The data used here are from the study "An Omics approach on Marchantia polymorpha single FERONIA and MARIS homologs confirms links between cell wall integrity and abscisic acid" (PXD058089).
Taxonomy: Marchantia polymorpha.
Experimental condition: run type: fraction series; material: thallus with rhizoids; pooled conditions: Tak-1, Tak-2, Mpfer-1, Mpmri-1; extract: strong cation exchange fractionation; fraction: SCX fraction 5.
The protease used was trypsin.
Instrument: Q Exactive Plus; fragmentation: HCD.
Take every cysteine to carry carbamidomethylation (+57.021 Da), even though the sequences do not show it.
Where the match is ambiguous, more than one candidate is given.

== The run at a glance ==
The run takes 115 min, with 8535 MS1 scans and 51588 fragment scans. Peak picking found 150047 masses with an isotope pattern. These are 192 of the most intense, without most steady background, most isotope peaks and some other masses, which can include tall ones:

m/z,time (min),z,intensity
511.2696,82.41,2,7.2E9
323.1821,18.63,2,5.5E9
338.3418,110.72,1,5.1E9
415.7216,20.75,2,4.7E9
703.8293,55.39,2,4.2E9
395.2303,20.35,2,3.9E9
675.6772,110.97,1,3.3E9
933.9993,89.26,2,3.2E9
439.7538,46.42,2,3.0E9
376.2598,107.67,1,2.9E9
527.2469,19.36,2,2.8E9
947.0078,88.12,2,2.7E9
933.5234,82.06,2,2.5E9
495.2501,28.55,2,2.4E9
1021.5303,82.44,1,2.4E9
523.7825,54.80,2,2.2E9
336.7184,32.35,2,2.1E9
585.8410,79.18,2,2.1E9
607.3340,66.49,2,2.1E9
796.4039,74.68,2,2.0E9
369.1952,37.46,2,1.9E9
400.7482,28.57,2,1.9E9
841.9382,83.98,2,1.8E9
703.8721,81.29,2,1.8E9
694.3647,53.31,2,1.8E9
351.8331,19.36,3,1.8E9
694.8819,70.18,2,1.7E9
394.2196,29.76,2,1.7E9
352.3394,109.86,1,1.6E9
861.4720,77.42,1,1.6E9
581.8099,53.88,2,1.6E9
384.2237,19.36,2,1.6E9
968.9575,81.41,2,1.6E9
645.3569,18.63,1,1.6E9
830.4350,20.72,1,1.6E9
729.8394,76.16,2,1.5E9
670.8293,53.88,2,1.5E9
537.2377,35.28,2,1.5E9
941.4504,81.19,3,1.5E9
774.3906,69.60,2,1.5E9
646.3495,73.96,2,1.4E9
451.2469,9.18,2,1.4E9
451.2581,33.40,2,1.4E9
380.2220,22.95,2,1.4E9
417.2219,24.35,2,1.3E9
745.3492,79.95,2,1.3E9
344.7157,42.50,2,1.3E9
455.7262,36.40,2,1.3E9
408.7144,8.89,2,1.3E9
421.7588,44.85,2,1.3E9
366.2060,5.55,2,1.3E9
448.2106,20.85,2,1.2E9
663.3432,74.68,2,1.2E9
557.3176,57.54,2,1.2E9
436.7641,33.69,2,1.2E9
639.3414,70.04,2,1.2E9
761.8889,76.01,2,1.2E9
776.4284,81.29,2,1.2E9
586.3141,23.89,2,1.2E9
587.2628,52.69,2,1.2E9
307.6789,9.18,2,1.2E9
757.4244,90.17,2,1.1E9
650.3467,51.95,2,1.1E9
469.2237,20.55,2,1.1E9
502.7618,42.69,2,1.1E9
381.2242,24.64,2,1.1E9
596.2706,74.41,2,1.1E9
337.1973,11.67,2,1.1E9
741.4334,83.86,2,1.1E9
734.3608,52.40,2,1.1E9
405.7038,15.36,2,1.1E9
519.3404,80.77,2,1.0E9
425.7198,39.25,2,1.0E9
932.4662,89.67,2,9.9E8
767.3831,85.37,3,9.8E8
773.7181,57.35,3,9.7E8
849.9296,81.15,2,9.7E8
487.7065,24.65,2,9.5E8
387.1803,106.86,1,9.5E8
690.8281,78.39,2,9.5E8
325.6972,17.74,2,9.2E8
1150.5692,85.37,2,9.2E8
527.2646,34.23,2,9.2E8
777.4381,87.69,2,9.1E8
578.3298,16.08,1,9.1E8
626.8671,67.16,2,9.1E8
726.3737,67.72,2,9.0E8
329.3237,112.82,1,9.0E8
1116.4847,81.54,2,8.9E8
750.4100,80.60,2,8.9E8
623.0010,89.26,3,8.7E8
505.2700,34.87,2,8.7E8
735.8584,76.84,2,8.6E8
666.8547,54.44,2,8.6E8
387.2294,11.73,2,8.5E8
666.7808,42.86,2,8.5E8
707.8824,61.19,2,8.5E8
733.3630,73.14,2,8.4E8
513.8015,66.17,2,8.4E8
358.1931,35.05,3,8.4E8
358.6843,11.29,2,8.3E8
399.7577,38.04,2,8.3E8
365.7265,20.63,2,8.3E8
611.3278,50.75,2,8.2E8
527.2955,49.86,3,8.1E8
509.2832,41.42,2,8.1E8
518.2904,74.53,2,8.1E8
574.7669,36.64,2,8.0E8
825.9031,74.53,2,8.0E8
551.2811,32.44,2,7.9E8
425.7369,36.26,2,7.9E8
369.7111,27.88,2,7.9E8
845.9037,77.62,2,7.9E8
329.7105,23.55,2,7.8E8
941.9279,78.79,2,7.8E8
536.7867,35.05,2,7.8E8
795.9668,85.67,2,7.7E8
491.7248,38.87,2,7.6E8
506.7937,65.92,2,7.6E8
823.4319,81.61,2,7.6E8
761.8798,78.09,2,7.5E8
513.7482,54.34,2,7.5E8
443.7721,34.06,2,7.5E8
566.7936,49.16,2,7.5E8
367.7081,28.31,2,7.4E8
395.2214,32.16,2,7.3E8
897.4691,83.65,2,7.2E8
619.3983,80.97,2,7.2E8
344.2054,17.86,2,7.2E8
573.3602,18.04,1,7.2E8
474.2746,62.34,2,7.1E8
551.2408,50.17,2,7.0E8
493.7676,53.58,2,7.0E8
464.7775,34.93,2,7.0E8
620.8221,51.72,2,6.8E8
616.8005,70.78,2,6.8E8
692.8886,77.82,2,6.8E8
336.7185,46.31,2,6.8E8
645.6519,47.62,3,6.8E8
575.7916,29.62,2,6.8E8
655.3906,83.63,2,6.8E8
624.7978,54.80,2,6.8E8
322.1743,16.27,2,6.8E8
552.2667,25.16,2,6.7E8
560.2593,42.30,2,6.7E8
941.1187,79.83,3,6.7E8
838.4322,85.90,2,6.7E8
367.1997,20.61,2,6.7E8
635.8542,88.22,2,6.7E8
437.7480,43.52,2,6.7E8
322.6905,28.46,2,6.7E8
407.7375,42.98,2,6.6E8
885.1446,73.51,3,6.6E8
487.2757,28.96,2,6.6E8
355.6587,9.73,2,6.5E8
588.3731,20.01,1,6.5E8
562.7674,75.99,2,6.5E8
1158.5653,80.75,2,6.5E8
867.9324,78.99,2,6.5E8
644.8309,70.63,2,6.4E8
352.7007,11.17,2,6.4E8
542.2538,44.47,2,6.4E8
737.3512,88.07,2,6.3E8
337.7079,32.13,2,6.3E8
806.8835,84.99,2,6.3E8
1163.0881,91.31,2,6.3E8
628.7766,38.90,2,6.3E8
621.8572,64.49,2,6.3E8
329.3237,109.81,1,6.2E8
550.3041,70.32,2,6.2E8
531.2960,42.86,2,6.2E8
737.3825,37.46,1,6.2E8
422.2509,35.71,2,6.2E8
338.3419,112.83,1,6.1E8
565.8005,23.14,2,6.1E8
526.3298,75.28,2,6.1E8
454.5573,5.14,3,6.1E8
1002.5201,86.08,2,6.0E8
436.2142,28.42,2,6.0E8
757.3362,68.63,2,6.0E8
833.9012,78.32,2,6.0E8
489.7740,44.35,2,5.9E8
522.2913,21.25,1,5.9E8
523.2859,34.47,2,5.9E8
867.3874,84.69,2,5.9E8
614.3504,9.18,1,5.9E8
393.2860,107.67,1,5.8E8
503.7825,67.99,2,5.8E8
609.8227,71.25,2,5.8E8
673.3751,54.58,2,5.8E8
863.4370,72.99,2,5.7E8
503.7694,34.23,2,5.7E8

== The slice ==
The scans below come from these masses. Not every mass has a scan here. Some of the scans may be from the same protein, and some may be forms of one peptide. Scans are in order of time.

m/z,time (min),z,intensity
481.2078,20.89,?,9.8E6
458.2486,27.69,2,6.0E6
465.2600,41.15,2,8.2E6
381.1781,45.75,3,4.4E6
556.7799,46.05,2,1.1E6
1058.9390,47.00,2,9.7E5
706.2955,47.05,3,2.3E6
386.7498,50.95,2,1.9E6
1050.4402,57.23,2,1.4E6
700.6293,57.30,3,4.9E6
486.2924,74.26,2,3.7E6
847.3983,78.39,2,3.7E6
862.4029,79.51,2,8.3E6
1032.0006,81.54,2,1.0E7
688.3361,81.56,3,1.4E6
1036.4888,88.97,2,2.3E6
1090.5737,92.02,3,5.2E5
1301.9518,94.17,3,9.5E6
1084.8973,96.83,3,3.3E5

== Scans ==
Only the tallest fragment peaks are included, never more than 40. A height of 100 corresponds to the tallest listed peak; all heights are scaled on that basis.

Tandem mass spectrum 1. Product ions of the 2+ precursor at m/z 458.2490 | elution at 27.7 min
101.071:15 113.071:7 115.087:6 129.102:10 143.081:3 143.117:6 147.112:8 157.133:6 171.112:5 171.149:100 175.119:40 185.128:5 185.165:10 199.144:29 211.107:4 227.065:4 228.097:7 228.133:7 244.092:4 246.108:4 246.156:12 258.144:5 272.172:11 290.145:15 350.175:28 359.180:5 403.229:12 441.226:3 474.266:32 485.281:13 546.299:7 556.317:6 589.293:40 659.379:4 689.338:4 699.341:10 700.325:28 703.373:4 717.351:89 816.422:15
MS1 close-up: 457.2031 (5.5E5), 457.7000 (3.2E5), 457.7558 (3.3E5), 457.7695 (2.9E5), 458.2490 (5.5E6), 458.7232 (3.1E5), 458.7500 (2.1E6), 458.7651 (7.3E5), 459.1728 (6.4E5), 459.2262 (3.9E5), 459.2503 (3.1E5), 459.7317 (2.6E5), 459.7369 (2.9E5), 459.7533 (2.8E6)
Fragment ions: 101.071 [imm Q], 157.133 [internal AL-CO], 171.149 [a2], 175.119 [y1], 185.128 [internal AL], 199.144 [b2], 228.133 [internal VQ], 244.092 [internal QD], 290.145 [y2], 350.175 [y6-H2O(2+)], 359.180 [y6(2+)], 403.229 [y3], 474.266 [y4], 589.293 [y5], 699.341 [y6-H2O], 700.325 [y6-NH3], 717.351 [y6], 816.422 [y7]
Leading candidate: VVQDALDR
Probability correct: 99%
Competing matches: nothing close

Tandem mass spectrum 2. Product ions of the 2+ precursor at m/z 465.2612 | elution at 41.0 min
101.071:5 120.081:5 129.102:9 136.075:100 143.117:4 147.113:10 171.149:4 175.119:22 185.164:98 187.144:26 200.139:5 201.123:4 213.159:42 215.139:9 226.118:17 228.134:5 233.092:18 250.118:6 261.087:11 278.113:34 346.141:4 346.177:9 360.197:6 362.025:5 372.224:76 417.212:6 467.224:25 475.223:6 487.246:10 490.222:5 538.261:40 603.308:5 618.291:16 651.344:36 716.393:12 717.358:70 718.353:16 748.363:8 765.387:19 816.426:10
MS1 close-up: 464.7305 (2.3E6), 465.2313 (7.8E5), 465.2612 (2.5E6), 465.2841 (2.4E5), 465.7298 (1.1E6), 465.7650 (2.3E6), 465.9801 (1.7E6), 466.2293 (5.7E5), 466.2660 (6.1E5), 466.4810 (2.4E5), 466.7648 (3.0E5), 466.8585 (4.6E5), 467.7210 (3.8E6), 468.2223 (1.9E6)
Fragment ions: 101.071 [imm Q], 129.102 [y1-H2O], 147.113 [y1], 185.164 [a2], 213.159 [b2], 226.118 [internal PQ], 346.141 [internal VMD], 372.224 [y3], 487.246 [y4], 618.291 [y5], 717.358 [y6], 816.426 [y7]
Leading candidate: LVVMDPQK
Probability correct: 99%
Competing matches: nothing close
Looks chimeric with: YNLAYER, charge 2, m/z 464.73; its peaks: 175.119 [y1], 278.113 [b2], 467.224 [y3], 538.261 [y4], 651.344 [y5], 765.387 [y6]

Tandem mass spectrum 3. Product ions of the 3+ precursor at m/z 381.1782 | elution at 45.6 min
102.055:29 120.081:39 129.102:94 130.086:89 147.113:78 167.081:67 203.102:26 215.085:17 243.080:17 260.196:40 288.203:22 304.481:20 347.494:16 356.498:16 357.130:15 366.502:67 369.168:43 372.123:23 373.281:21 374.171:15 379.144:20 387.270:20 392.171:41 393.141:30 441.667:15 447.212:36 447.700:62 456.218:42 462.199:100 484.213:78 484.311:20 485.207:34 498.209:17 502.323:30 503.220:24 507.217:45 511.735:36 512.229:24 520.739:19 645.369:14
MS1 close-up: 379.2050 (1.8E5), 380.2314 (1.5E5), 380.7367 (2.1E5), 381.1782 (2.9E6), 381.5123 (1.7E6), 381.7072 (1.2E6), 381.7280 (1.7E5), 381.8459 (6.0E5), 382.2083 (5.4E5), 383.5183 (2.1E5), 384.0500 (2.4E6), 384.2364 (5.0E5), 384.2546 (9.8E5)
Fragment ions: 102.055 [imm E], 120.081 [imm F], 129.102 [y1-H2O], 130.086 [y1-NH3], 147.113 [y1], 203.102 [y3(2+)], 347.494 [y9(3+)], 379.144 [internal FCA], 392.171 [y6(2+)], 462.199 [y8-H2O(2+)], 511.735 [y9-H2O(2+)], 512.229 [y9-NH3(2+)], 520.739 [y9(2+)]
Leading candidate: TVASFCAEEK
Probability correct: 90%
Competing matches: nothing close

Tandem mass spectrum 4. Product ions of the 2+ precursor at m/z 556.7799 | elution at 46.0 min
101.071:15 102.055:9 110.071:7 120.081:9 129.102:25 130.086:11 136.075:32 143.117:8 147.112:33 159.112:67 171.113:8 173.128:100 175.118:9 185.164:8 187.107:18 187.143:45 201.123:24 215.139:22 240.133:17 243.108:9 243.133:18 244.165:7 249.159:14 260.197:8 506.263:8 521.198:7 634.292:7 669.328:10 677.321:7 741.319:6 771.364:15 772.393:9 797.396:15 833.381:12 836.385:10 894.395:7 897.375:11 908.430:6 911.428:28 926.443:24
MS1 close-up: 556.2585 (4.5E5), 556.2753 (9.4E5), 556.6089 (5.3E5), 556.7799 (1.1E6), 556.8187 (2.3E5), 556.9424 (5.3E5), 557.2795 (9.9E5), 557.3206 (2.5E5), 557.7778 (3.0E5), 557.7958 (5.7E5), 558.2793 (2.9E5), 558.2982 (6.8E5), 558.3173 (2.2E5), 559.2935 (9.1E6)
Fragment ions: 101.071 [imm Q], 129.102 [y1-H2O], 130.086 [y1-NH3], 136.075 [imm Y], 147.112 [y1], 173.128 [a2], 201.123 [b2], 260.197 [y2], 506.263 [y4], 521.198 [internal NQYD], 669.328 [y5], 894.395 [y7-NH3], 911.428 [y7]
Leading candidate: TVNQYDMIK at M+1
Probability correct: 85%
Competing matches: another sequence or form, 15%

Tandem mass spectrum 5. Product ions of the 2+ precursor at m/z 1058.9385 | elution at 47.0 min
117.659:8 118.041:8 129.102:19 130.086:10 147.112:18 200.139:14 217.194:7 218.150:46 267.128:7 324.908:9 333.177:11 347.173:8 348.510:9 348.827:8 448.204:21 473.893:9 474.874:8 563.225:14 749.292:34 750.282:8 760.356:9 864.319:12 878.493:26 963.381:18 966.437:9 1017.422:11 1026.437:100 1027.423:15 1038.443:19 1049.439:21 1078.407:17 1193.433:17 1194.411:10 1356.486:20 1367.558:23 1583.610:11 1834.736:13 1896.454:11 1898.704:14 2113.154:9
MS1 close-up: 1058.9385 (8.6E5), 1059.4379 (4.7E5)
Fragment ions: 129.102 [y1-H2O], 130.086 [y1-NH3], 147.112 [y1], 200.139 [b2], 218.150 [y2], 333.177 [y3], 347.173 [b3], 448.204 [y4], 563.225 [y5], 749.292 [y7], 760.356 [b7], 864.319 [y8], 963.381 [y9], 1038.443 [b9], 1049.439 [prec-H2O(2+)], 1078.407 [y10], 1193.433 [y11], 1356.486 [y12], 1367.558 [b12], 1583.610 [y14], 1898.704 [b17]
Leading candidate: KAM[Oxidation]GENLYDDVDGEDDDAK at M+1
Probability correct: 99%
Competing matches: nothing close

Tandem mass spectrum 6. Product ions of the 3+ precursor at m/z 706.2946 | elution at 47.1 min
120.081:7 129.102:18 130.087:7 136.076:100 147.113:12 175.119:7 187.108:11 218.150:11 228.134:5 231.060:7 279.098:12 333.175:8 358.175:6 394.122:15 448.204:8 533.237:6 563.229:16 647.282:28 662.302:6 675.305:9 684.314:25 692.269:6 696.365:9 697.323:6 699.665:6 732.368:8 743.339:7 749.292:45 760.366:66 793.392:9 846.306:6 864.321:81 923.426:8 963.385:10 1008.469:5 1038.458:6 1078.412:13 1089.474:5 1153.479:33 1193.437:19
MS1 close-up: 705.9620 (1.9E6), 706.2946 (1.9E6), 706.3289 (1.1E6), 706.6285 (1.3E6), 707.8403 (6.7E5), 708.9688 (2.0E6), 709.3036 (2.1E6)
Fragment ions: 129.102 [y1-H2O], 130.087 [y1-NH3], 136.076 [imm Y], 147.113 [y1], 218.150 [y2], 228.134 [internal NL], 231.060 [internal DD], 279.098 [internal YD], 333.175 [y3], 394.122 [internal YDD], 448.204 [y4], 533.237 [b5], 563.229 [y5], 647.282 [b6], 692.269 [y6], 696.365 [b7-CH4SO], 732.368 [a7], 743.339 [b7-NH3], 749.292 [y7], 760.366 [b7], 846.306 [y8-H2O], 864.321 [y8], 923.426 [b8], 963.385 [y9], 1038.458 [b9], 1078.412 [y10], 1089.474 [b10-CH4SO], 1153.479 [b10], 1193.437 [y11]
Leading candidate: KAM[Oxidation]GENLYDDVDGEDDDAK at M+1
Probability correct: 99%
Competing matches: nothing close

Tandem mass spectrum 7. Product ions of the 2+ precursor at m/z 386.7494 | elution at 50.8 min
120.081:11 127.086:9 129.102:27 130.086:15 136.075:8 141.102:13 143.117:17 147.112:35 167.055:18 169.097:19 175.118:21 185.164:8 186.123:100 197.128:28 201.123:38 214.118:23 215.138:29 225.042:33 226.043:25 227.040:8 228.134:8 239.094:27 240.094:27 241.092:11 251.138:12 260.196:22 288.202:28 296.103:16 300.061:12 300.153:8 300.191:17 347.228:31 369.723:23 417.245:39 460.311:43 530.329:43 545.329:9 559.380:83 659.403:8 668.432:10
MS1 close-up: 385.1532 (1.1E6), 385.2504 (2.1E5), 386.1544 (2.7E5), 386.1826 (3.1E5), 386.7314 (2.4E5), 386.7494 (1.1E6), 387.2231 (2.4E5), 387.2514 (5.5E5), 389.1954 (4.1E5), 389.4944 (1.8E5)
Fragment ions: 129.102 [y1-H2O], 130.086 [y1-NH3], 147.112 [y1], 186.123 [a2], 214.118 [b2], 260.196 [y2], 300.191 [internal VLS], 347.228 [y3], 460.311 [y4], 559.380 [y5]
Leading candidate: NVVLSLK
Probability correct: 99%
Competing matches: nothing close

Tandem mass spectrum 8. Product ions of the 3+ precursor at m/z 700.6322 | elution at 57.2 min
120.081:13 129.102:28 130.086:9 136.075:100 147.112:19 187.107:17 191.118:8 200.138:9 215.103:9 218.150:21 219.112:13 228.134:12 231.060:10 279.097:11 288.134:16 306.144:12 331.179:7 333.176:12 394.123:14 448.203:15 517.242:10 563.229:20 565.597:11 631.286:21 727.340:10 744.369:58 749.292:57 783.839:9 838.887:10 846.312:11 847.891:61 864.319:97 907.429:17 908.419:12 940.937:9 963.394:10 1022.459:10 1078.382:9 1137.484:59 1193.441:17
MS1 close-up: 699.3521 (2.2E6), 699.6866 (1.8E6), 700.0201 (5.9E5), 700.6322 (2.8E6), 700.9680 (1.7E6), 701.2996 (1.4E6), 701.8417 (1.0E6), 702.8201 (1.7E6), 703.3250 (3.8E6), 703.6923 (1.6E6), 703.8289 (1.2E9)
Fragment ions: 129.102 [y1-H2O], 130.086 [y1-NH3], 136.075 [imm Y], 147.112 [y1], 187.107 [internal DV-CO], 200.138 [b2], 215.103 [internal DV], 218.150 [y2], 228.134 [internal NL], 231.060 [internal DD], 279.097 [internal YD], 331.179 [b3], 333.176 [y3], 394.123 [internal YDD], 448.203 [y4], 517.242 [b5], 563.229 [y5], 631.286 [b6], 727.340 [b7-NH3], 744.369 [b7], 749.292 [y7], 846.312 [y8-H2O], 864.319 [y8], 907.429 [b8], 963.394 [y9], 1022.459 [b9], 1137.484 [b10], 1193.441 [y11]
Leading candidate: KAMGENLYDDVDGEDDDAK
Probability correct: 99%
Competing matches: nothing close

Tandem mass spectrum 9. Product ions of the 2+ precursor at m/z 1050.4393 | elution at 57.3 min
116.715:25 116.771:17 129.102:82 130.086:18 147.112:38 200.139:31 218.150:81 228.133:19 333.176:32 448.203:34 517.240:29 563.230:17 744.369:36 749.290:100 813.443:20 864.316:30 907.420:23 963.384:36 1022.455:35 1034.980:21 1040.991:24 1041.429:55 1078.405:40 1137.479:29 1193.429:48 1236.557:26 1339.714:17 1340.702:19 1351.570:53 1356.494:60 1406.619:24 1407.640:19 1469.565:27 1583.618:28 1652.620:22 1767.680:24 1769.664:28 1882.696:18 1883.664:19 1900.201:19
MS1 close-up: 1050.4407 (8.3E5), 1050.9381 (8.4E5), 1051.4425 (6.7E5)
The same neutral mass as scan 8, at another charge and at about the same time. The peaks in common include scan 8's y2, y3, y4, y5, y7, y8, y9 and y11.
Fragment ions: 129.102 [y1-H2O], 130.086 [y1-NH3], 147.112 [y1], 200.139 [b2], 218.150 [y2], 228.133 [internal NL], 333.176 [y3], 448.203 [y4], 517.240 [b5], 563.230 [y5], 744.369 [b7], 749.290 [y7], 864.316 [y8], 907.420 [b8], 963.384 [y9], 1022.455 [b9], 1041.429 [prec-H2O(2+)], 1078.405 [y10], 1137.479 [b10], 1193.429 [y11], 1236.557 [b11], 1351.570 [b12], 1356.494 [y12], 1469.565 [y13], 1583.618 [y14], 1767.680 [b16], 1769.664 [y16], 1882.696 [b17], 1883.664 [y17-NH3]
Leading candidate: KAMGENLYDDVDGEDDDAK
Probability correct: 99%
Competing matches: nothing close

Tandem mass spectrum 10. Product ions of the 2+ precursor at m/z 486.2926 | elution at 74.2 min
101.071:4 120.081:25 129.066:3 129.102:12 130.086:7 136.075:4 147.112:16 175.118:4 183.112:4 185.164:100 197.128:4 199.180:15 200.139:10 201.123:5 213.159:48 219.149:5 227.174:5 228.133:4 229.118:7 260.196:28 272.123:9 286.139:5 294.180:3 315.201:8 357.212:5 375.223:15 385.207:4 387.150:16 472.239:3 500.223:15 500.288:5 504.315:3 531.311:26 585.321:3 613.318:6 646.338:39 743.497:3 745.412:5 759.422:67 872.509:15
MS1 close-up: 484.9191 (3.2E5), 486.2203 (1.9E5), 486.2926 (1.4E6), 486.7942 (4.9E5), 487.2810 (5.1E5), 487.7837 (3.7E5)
Fragment ions: 129.102 [y1-H2O], 130.086 [y1-NH3], 147.112 [y1], 185.164 [a2], 199.180 [internal LI-CO], 201.123 [internal ID-CO], 213.159 [b2], 227.174 [internal LI], 229.118 [internal ID], 260.196 [y2], 272.123 [internal DGV], 286.139 [internal IDG], 357.212 [y3-H2O], 375.223 [y3], 385.207 [internal IDGV], 387.150 [internal DGVD], 531.311 [y5], 646.338 [y6], 759.422 [y7], 872.509 [y8]
Leading candidate: VLIDGVDIK
Probability correct: 50%
Competing matches: VLLDGVDIK, 50%

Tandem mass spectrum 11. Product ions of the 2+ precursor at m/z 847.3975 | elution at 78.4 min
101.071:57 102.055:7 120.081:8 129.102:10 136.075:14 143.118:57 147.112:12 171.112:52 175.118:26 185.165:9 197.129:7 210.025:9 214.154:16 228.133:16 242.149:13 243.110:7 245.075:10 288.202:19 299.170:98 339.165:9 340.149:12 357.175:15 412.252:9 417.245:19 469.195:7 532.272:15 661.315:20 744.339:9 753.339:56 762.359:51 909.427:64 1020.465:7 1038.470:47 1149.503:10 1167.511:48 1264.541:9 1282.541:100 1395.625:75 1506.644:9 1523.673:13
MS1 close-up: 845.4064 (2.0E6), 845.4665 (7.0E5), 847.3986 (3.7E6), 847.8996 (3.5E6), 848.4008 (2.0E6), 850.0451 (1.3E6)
Fragment ions: 101.071 [imm Q], 102.055 [imm E], 120.081 [imm F], 143.118 [a2], 171.112 [b2], 175.118 [y1], 214.154 [internal QL-CO], 228.133 [internal VQ], 242.149 [internal QL], 245.075 [internal DE], 288.202 [y2], 299.170 [b3], 357.175 [internal QLD], 412.252 [b4], 417.245 [y3], 532.272 [y4], 661.315 [y5], 753.339 [y12-H2O(2+)], 762.359 [y6], 909.427 [y7], 1020.465 [y8-H2O], 1038.470 [y8], 1149.503 [y9-H2O], 1167.511 [y9], 1282.541 [y10], 1395.625 [y11], 1506.644 [y12-NH3], 1523.673 [y12]
Leading candidate: AVQLDEEFTEDELR
Probability correct: 99%
Competing matches: nothing close

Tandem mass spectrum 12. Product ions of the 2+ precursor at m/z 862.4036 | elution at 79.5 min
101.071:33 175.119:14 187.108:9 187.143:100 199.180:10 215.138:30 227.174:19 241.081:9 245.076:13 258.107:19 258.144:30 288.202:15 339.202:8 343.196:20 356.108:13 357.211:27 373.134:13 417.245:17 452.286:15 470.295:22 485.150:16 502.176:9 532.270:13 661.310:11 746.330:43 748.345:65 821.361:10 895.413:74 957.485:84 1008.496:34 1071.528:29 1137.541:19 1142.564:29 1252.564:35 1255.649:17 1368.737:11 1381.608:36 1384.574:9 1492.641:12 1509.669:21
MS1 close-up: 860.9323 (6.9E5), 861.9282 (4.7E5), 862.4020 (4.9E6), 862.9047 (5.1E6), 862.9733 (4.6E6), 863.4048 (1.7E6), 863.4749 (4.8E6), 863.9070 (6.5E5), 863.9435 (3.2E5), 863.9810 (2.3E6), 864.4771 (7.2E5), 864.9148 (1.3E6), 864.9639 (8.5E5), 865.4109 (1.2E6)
Fragment ions: 101.071 [imm Q], 175.119 [y1], 187.143 [a2], 215.138 [b2], 245.076 [internal ED], 258.107 [internal QE], 288.202 [y2], 343.196 [b3], 373.134 [internal QED], 417.245 [y3], 502.176 [internal QEDE], 532.270 [y4], 661.310 [y5], 746.330 [y12-H2O(2+)], 748.345 [y6], 895.413 [y7], 1008.496 [y8], 1137.541 [y9], 1252.564 [y10], 1381.608 [y11], 1492.641 [y12-NH3], 1509.669 [y12]
Leading candidate: TIQEDELFSEDELR
Probability correct: 99%
Competing matches: nothing close
Looks chimeric with: SVAVLIANPPELSSEAK, charge 2, m/z 862.97; its peaks: 187.108 [b2], 258.144 [b3], 357.211 [b4], 470.295 [b5], 957.485 [y9], 1071.528 [y10], 1142.564 [y11], 1255.649 [y12], 1368.737 [y13]

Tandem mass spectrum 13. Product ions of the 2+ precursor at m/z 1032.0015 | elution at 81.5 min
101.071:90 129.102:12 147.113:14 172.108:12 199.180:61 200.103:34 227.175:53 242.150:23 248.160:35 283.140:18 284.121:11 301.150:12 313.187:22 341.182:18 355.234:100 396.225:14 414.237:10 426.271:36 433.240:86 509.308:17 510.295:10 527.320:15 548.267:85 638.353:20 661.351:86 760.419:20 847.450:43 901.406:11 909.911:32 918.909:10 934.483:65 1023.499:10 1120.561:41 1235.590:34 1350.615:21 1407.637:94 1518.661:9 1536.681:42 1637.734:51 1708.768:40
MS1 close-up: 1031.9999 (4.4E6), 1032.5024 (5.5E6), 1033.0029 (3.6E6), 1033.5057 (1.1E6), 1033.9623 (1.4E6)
Fragment ions: 101.071 [imm Q], 129.102 [y1-H2O], 147.113 [y1], 172.108 [internal QA-CO], 199.180 [a2], 200.103 [internal QA], 227.175 [b2], 242.150 [internal LQ], 248.160 [y2], 283.140 [internal QAT-H2O], 301.150 [internal QAT], 313.187 [internal LQA], 355.234 [b3], 414.237 [internal LQAT], 426.271 [b4], 433.240 [y4], 509.308 [b5-H2O], 510.295 [b5-NH3], 527.320 [b5], 548.267 [y5], 638.353 [b6-H2O], 661.351 [y6], 760.419 [y7], 847.450 [y8], 909.911 [y17-H2O(2+)], 918.909 [y17(2+)], 934.483 [y9], 1120.561 [y10], 1235.590 [y11], 1350.615 [y12], 1407.637 [y13], 1518.661 [y14-H2O], 1536.681 [y14], 1637.734 [y15], 1708.768 [y16]
Leading candidate: LLQATEGDDWSSVIDGQTK
Probability correct: 99%
Competing matches: nothing close

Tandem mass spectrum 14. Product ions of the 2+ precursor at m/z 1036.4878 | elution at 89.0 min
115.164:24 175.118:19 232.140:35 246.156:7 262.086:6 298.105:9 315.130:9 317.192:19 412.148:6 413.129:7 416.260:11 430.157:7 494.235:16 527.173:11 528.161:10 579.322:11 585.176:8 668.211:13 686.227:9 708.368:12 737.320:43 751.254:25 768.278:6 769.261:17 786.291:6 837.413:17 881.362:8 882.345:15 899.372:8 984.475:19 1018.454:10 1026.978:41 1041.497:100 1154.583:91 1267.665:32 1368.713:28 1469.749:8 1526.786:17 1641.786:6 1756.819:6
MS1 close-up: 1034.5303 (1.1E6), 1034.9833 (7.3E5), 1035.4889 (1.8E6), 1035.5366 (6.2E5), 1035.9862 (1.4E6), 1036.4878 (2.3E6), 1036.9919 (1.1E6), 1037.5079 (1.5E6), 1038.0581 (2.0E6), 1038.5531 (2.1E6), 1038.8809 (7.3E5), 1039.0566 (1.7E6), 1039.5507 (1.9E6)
Fragment ions: 175.118 [y1], 246.156 [y2], 298.105 [b3-NH3], 315.130 [b3], 317.192 [y3], 412.148 [b4-H2O], 413.129 [b4-NH3], 416.260 [y4], 430.157 [b4], 527.173 [b5-H2O], 528.161 [b5-NH3], 579.322 [y5], 585.176 [b6-NH3], 686.227 [b7-NH3], 708.368 [y6], 786.291 [b8-H2O], 837.413 [y7], 899.372 [b9-H2O], 984.475 [y8], 1026.978 [prec-H2O(2+)], 1041.497 [y9], 1154.583 [y10], 1267.665 [y11], 1368.713 [y12], 1469.749 [y13], 1526.786 [y14], 1756.819 [y16]
Leading candidate: QGEDDGTTILGFEEYVAAR at M+1
Probability correct: 99%
Competing matches: nothing close

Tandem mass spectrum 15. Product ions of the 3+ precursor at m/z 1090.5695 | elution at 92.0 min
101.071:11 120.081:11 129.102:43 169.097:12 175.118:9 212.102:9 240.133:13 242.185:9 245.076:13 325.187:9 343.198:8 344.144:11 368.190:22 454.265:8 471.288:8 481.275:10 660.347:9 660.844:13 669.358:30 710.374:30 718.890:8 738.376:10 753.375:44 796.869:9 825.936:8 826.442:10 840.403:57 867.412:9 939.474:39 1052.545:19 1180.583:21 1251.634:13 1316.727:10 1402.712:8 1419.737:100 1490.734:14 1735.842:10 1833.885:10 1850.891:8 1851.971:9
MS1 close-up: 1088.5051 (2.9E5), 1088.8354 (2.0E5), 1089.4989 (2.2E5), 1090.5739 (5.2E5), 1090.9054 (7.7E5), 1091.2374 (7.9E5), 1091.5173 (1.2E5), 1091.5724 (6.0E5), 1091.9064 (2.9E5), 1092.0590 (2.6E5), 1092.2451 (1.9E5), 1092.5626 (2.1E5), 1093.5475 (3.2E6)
Fragment ions: 101.071 [a1], 120.081 [imm F], 129.102 [y1-H2O], 169.097 [internal AP], 212.102 [b2-H2O], 240.133 [internal APA], 242.185 [internal IK], 245.076 [internal DE], 325.187 [b3-H2O], 343.198 [b3], 344.144 [internal DEV], 368.190 [y7-H2O(2+)], 454.265 [b4-NH3], 471.288 [b4], 481.275 [internal PAAQI], 660.347 [b12-H2O(2+)], 660.844 [b12-NH3(2+)], 669.358 [b12(2+)], 710.374 [y14(2+)], 718.890 [b13(2+)], 753.375 [y7], 825.936 [b15(2+)], 826.442 [b15(2+) M+1], 840.403 [y8], 939.474 [y9], 1052.545 [y10], 1251.634 [y12], 1402.712 [y14-NH3], 1419.737 [y14], 1833.885 [y18]
Leading candidate: QTIKPPPIAFDEVVDEAPAAQIVSPFSTSSK
Probability correct: 90%
Competing matches: nothing close

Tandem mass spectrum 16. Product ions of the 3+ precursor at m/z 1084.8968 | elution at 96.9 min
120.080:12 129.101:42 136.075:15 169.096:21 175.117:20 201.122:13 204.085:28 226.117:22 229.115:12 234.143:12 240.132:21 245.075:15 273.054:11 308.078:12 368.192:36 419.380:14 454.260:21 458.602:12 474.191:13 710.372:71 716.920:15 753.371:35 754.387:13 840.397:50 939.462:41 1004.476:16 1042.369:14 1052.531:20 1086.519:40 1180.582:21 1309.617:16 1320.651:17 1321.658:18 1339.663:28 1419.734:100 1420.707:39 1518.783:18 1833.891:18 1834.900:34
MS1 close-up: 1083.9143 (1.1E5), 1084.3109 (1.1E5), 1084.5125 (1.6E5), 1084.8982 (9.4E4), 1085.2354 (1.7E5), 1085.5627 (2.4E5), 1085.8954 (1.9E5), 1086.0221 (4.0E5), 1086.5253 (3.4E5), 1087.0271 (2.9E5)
Against scan 15, the neutral mass is about 17.02 Da lighter. The peaks in common include that scan's y7, y8, y9 and y10. Moved by the same mass, divided by the ion's charge: that scan's b4 to 454.260, b13(2+) to 710.372.
Fragment ions: 120.080 [imm F], 129.101 [y1-H2O], 169.096 [internal AP], 201.122 [internal EV-CO], 229.115 [internal EV], 234.143 [y2], 240.132 [internal APA], 245.075 [internal DE], 368.192 [y7-H2O(2+)], 454.260 [b4], 710.372 [b13(2+)], 753.371 [y7], 840.397 [y8], 939.462 [y9], 1052.531 [y10], 1180.582 [y11], 1320.651 [b12], 1321.658 [b12 M+1], 1419.734 [b13], 1518.783 [b14], 1833.891 [b17], 1834.900 [b17 M+1]
Leading candidate: [Gln->pyro-Glu]-QTIKPPPIAFDEVVDEAPAAQIVSPFSTSSK
Probability correct: 60%
Competing matches: another sequence or form, 40%

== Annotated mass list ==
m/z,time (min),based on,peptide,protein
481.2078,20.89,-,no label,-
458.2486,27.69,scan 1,VVQDALDR,Uncharacterized protein (A0A176VJH5)
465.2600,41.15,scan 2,LVVMDPQK,Uncharacterized protein (A0A176WR28)
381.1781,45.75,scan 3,TVASFCAEEK,a variant or close relative of Uncharacterized protein (A0A176VJH5)
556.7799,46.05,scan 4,TVNQYDMIK at M+1,-
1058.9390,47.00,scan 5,KAM[Oxidation]GENLYDDVDGEDDDAK at M+1,NIF system FeS cluster assembly NifU C-terminal domain-containing protein (A0A176VPP8)
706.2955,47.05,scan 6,KAM[Oxidation]GENLYDDVDGEDDDAK at M+1,NIF system FeS cluster assembly NifU C-terminal domain-containing protein (A0A176VPP8)
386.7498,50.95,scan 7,NVVLSLK,NIF system FeS cluster assembly NifU C-terminal domain-containing protein (A0A176VPP8)
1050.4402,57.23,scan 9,KAMGENLYDDVDGEDDDAK,NIF system FeS cluster assembly NifU C-terminal domain-containing protein (A0A176VPP8)
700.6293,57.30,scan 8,KAMGENLYDDVDGEDDDAK,NIF system FeS cluster assembly NifU C-terminal domain-containing protein (A0A176VPP8)
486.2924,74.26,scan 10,VLIDGVDIK (I or L uncertain),Uncharacterized protein (A0A176VJH5)
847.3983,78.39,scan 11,AVQLDEEFTEDELR,a variant or close relative of Uncharacterized protein (A0A176WR28)
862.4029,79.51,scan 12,TIQEDELFSEDELR,Uncharacterized protein (A0A176WR28)
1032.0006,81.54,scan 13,LLQATEGDDWSSVIDGQTK,NIF system FeS cluster assembly NifU C-terminal domain-containing protein (A0A176VPP8)
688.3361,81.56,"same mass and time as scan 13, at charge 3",LLQATEGDDWSSVIDGQTK,NIF system FeS cluster assembly NifU C-terminal domain-containing protein (A0A176VPP8)
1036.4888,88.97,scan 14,QGEDDGTTILGFEEYVAAR at M+1,NIF system FeS cluster assembly NifU C-terminal domain-containing protein (A0A176VPP8)
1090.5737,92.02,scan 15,QTIKPPPIAFDEVVDEAPAAQIVSPFSTSSK,NIF system FeS cluster assembly NifU C-terminal domain-containing protein (A0A176VPP8)
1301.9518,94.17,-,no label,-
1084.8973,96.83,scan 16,[Gln->pyro-Glu]-QTIKPPPIAFDEVVDEAPAAQIVSPFSTSSK (uncertain),"NIF system FeS cluster assembly NifU C-terminal domain-containing protein (A0A176VPP8), if the peptide is right"

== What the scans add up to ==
- Scans 1, 3 and 10: 3 peptides of Uncharacterized protein (AXG93_3661s1240, A0A176VJH5) or of its close relatives.
- Scans 2, 11 and 12: 3 peptides of Uncharacterized protein (AXG93_2841s1000, A0A176WR28) or of its close relatives.
- Scans 5, 6, 7, 8, 9, 13, 14 and 15: 5 peptides of NIF system FeS cluster assembly NifU C-terminal domain-containing protein (AXG93_3544s1000, A0A176VPP8). These scans cover residues 117-135, 161-167, 251-269 and 275-324 of its 483 residues. Scan 16 may belong here too.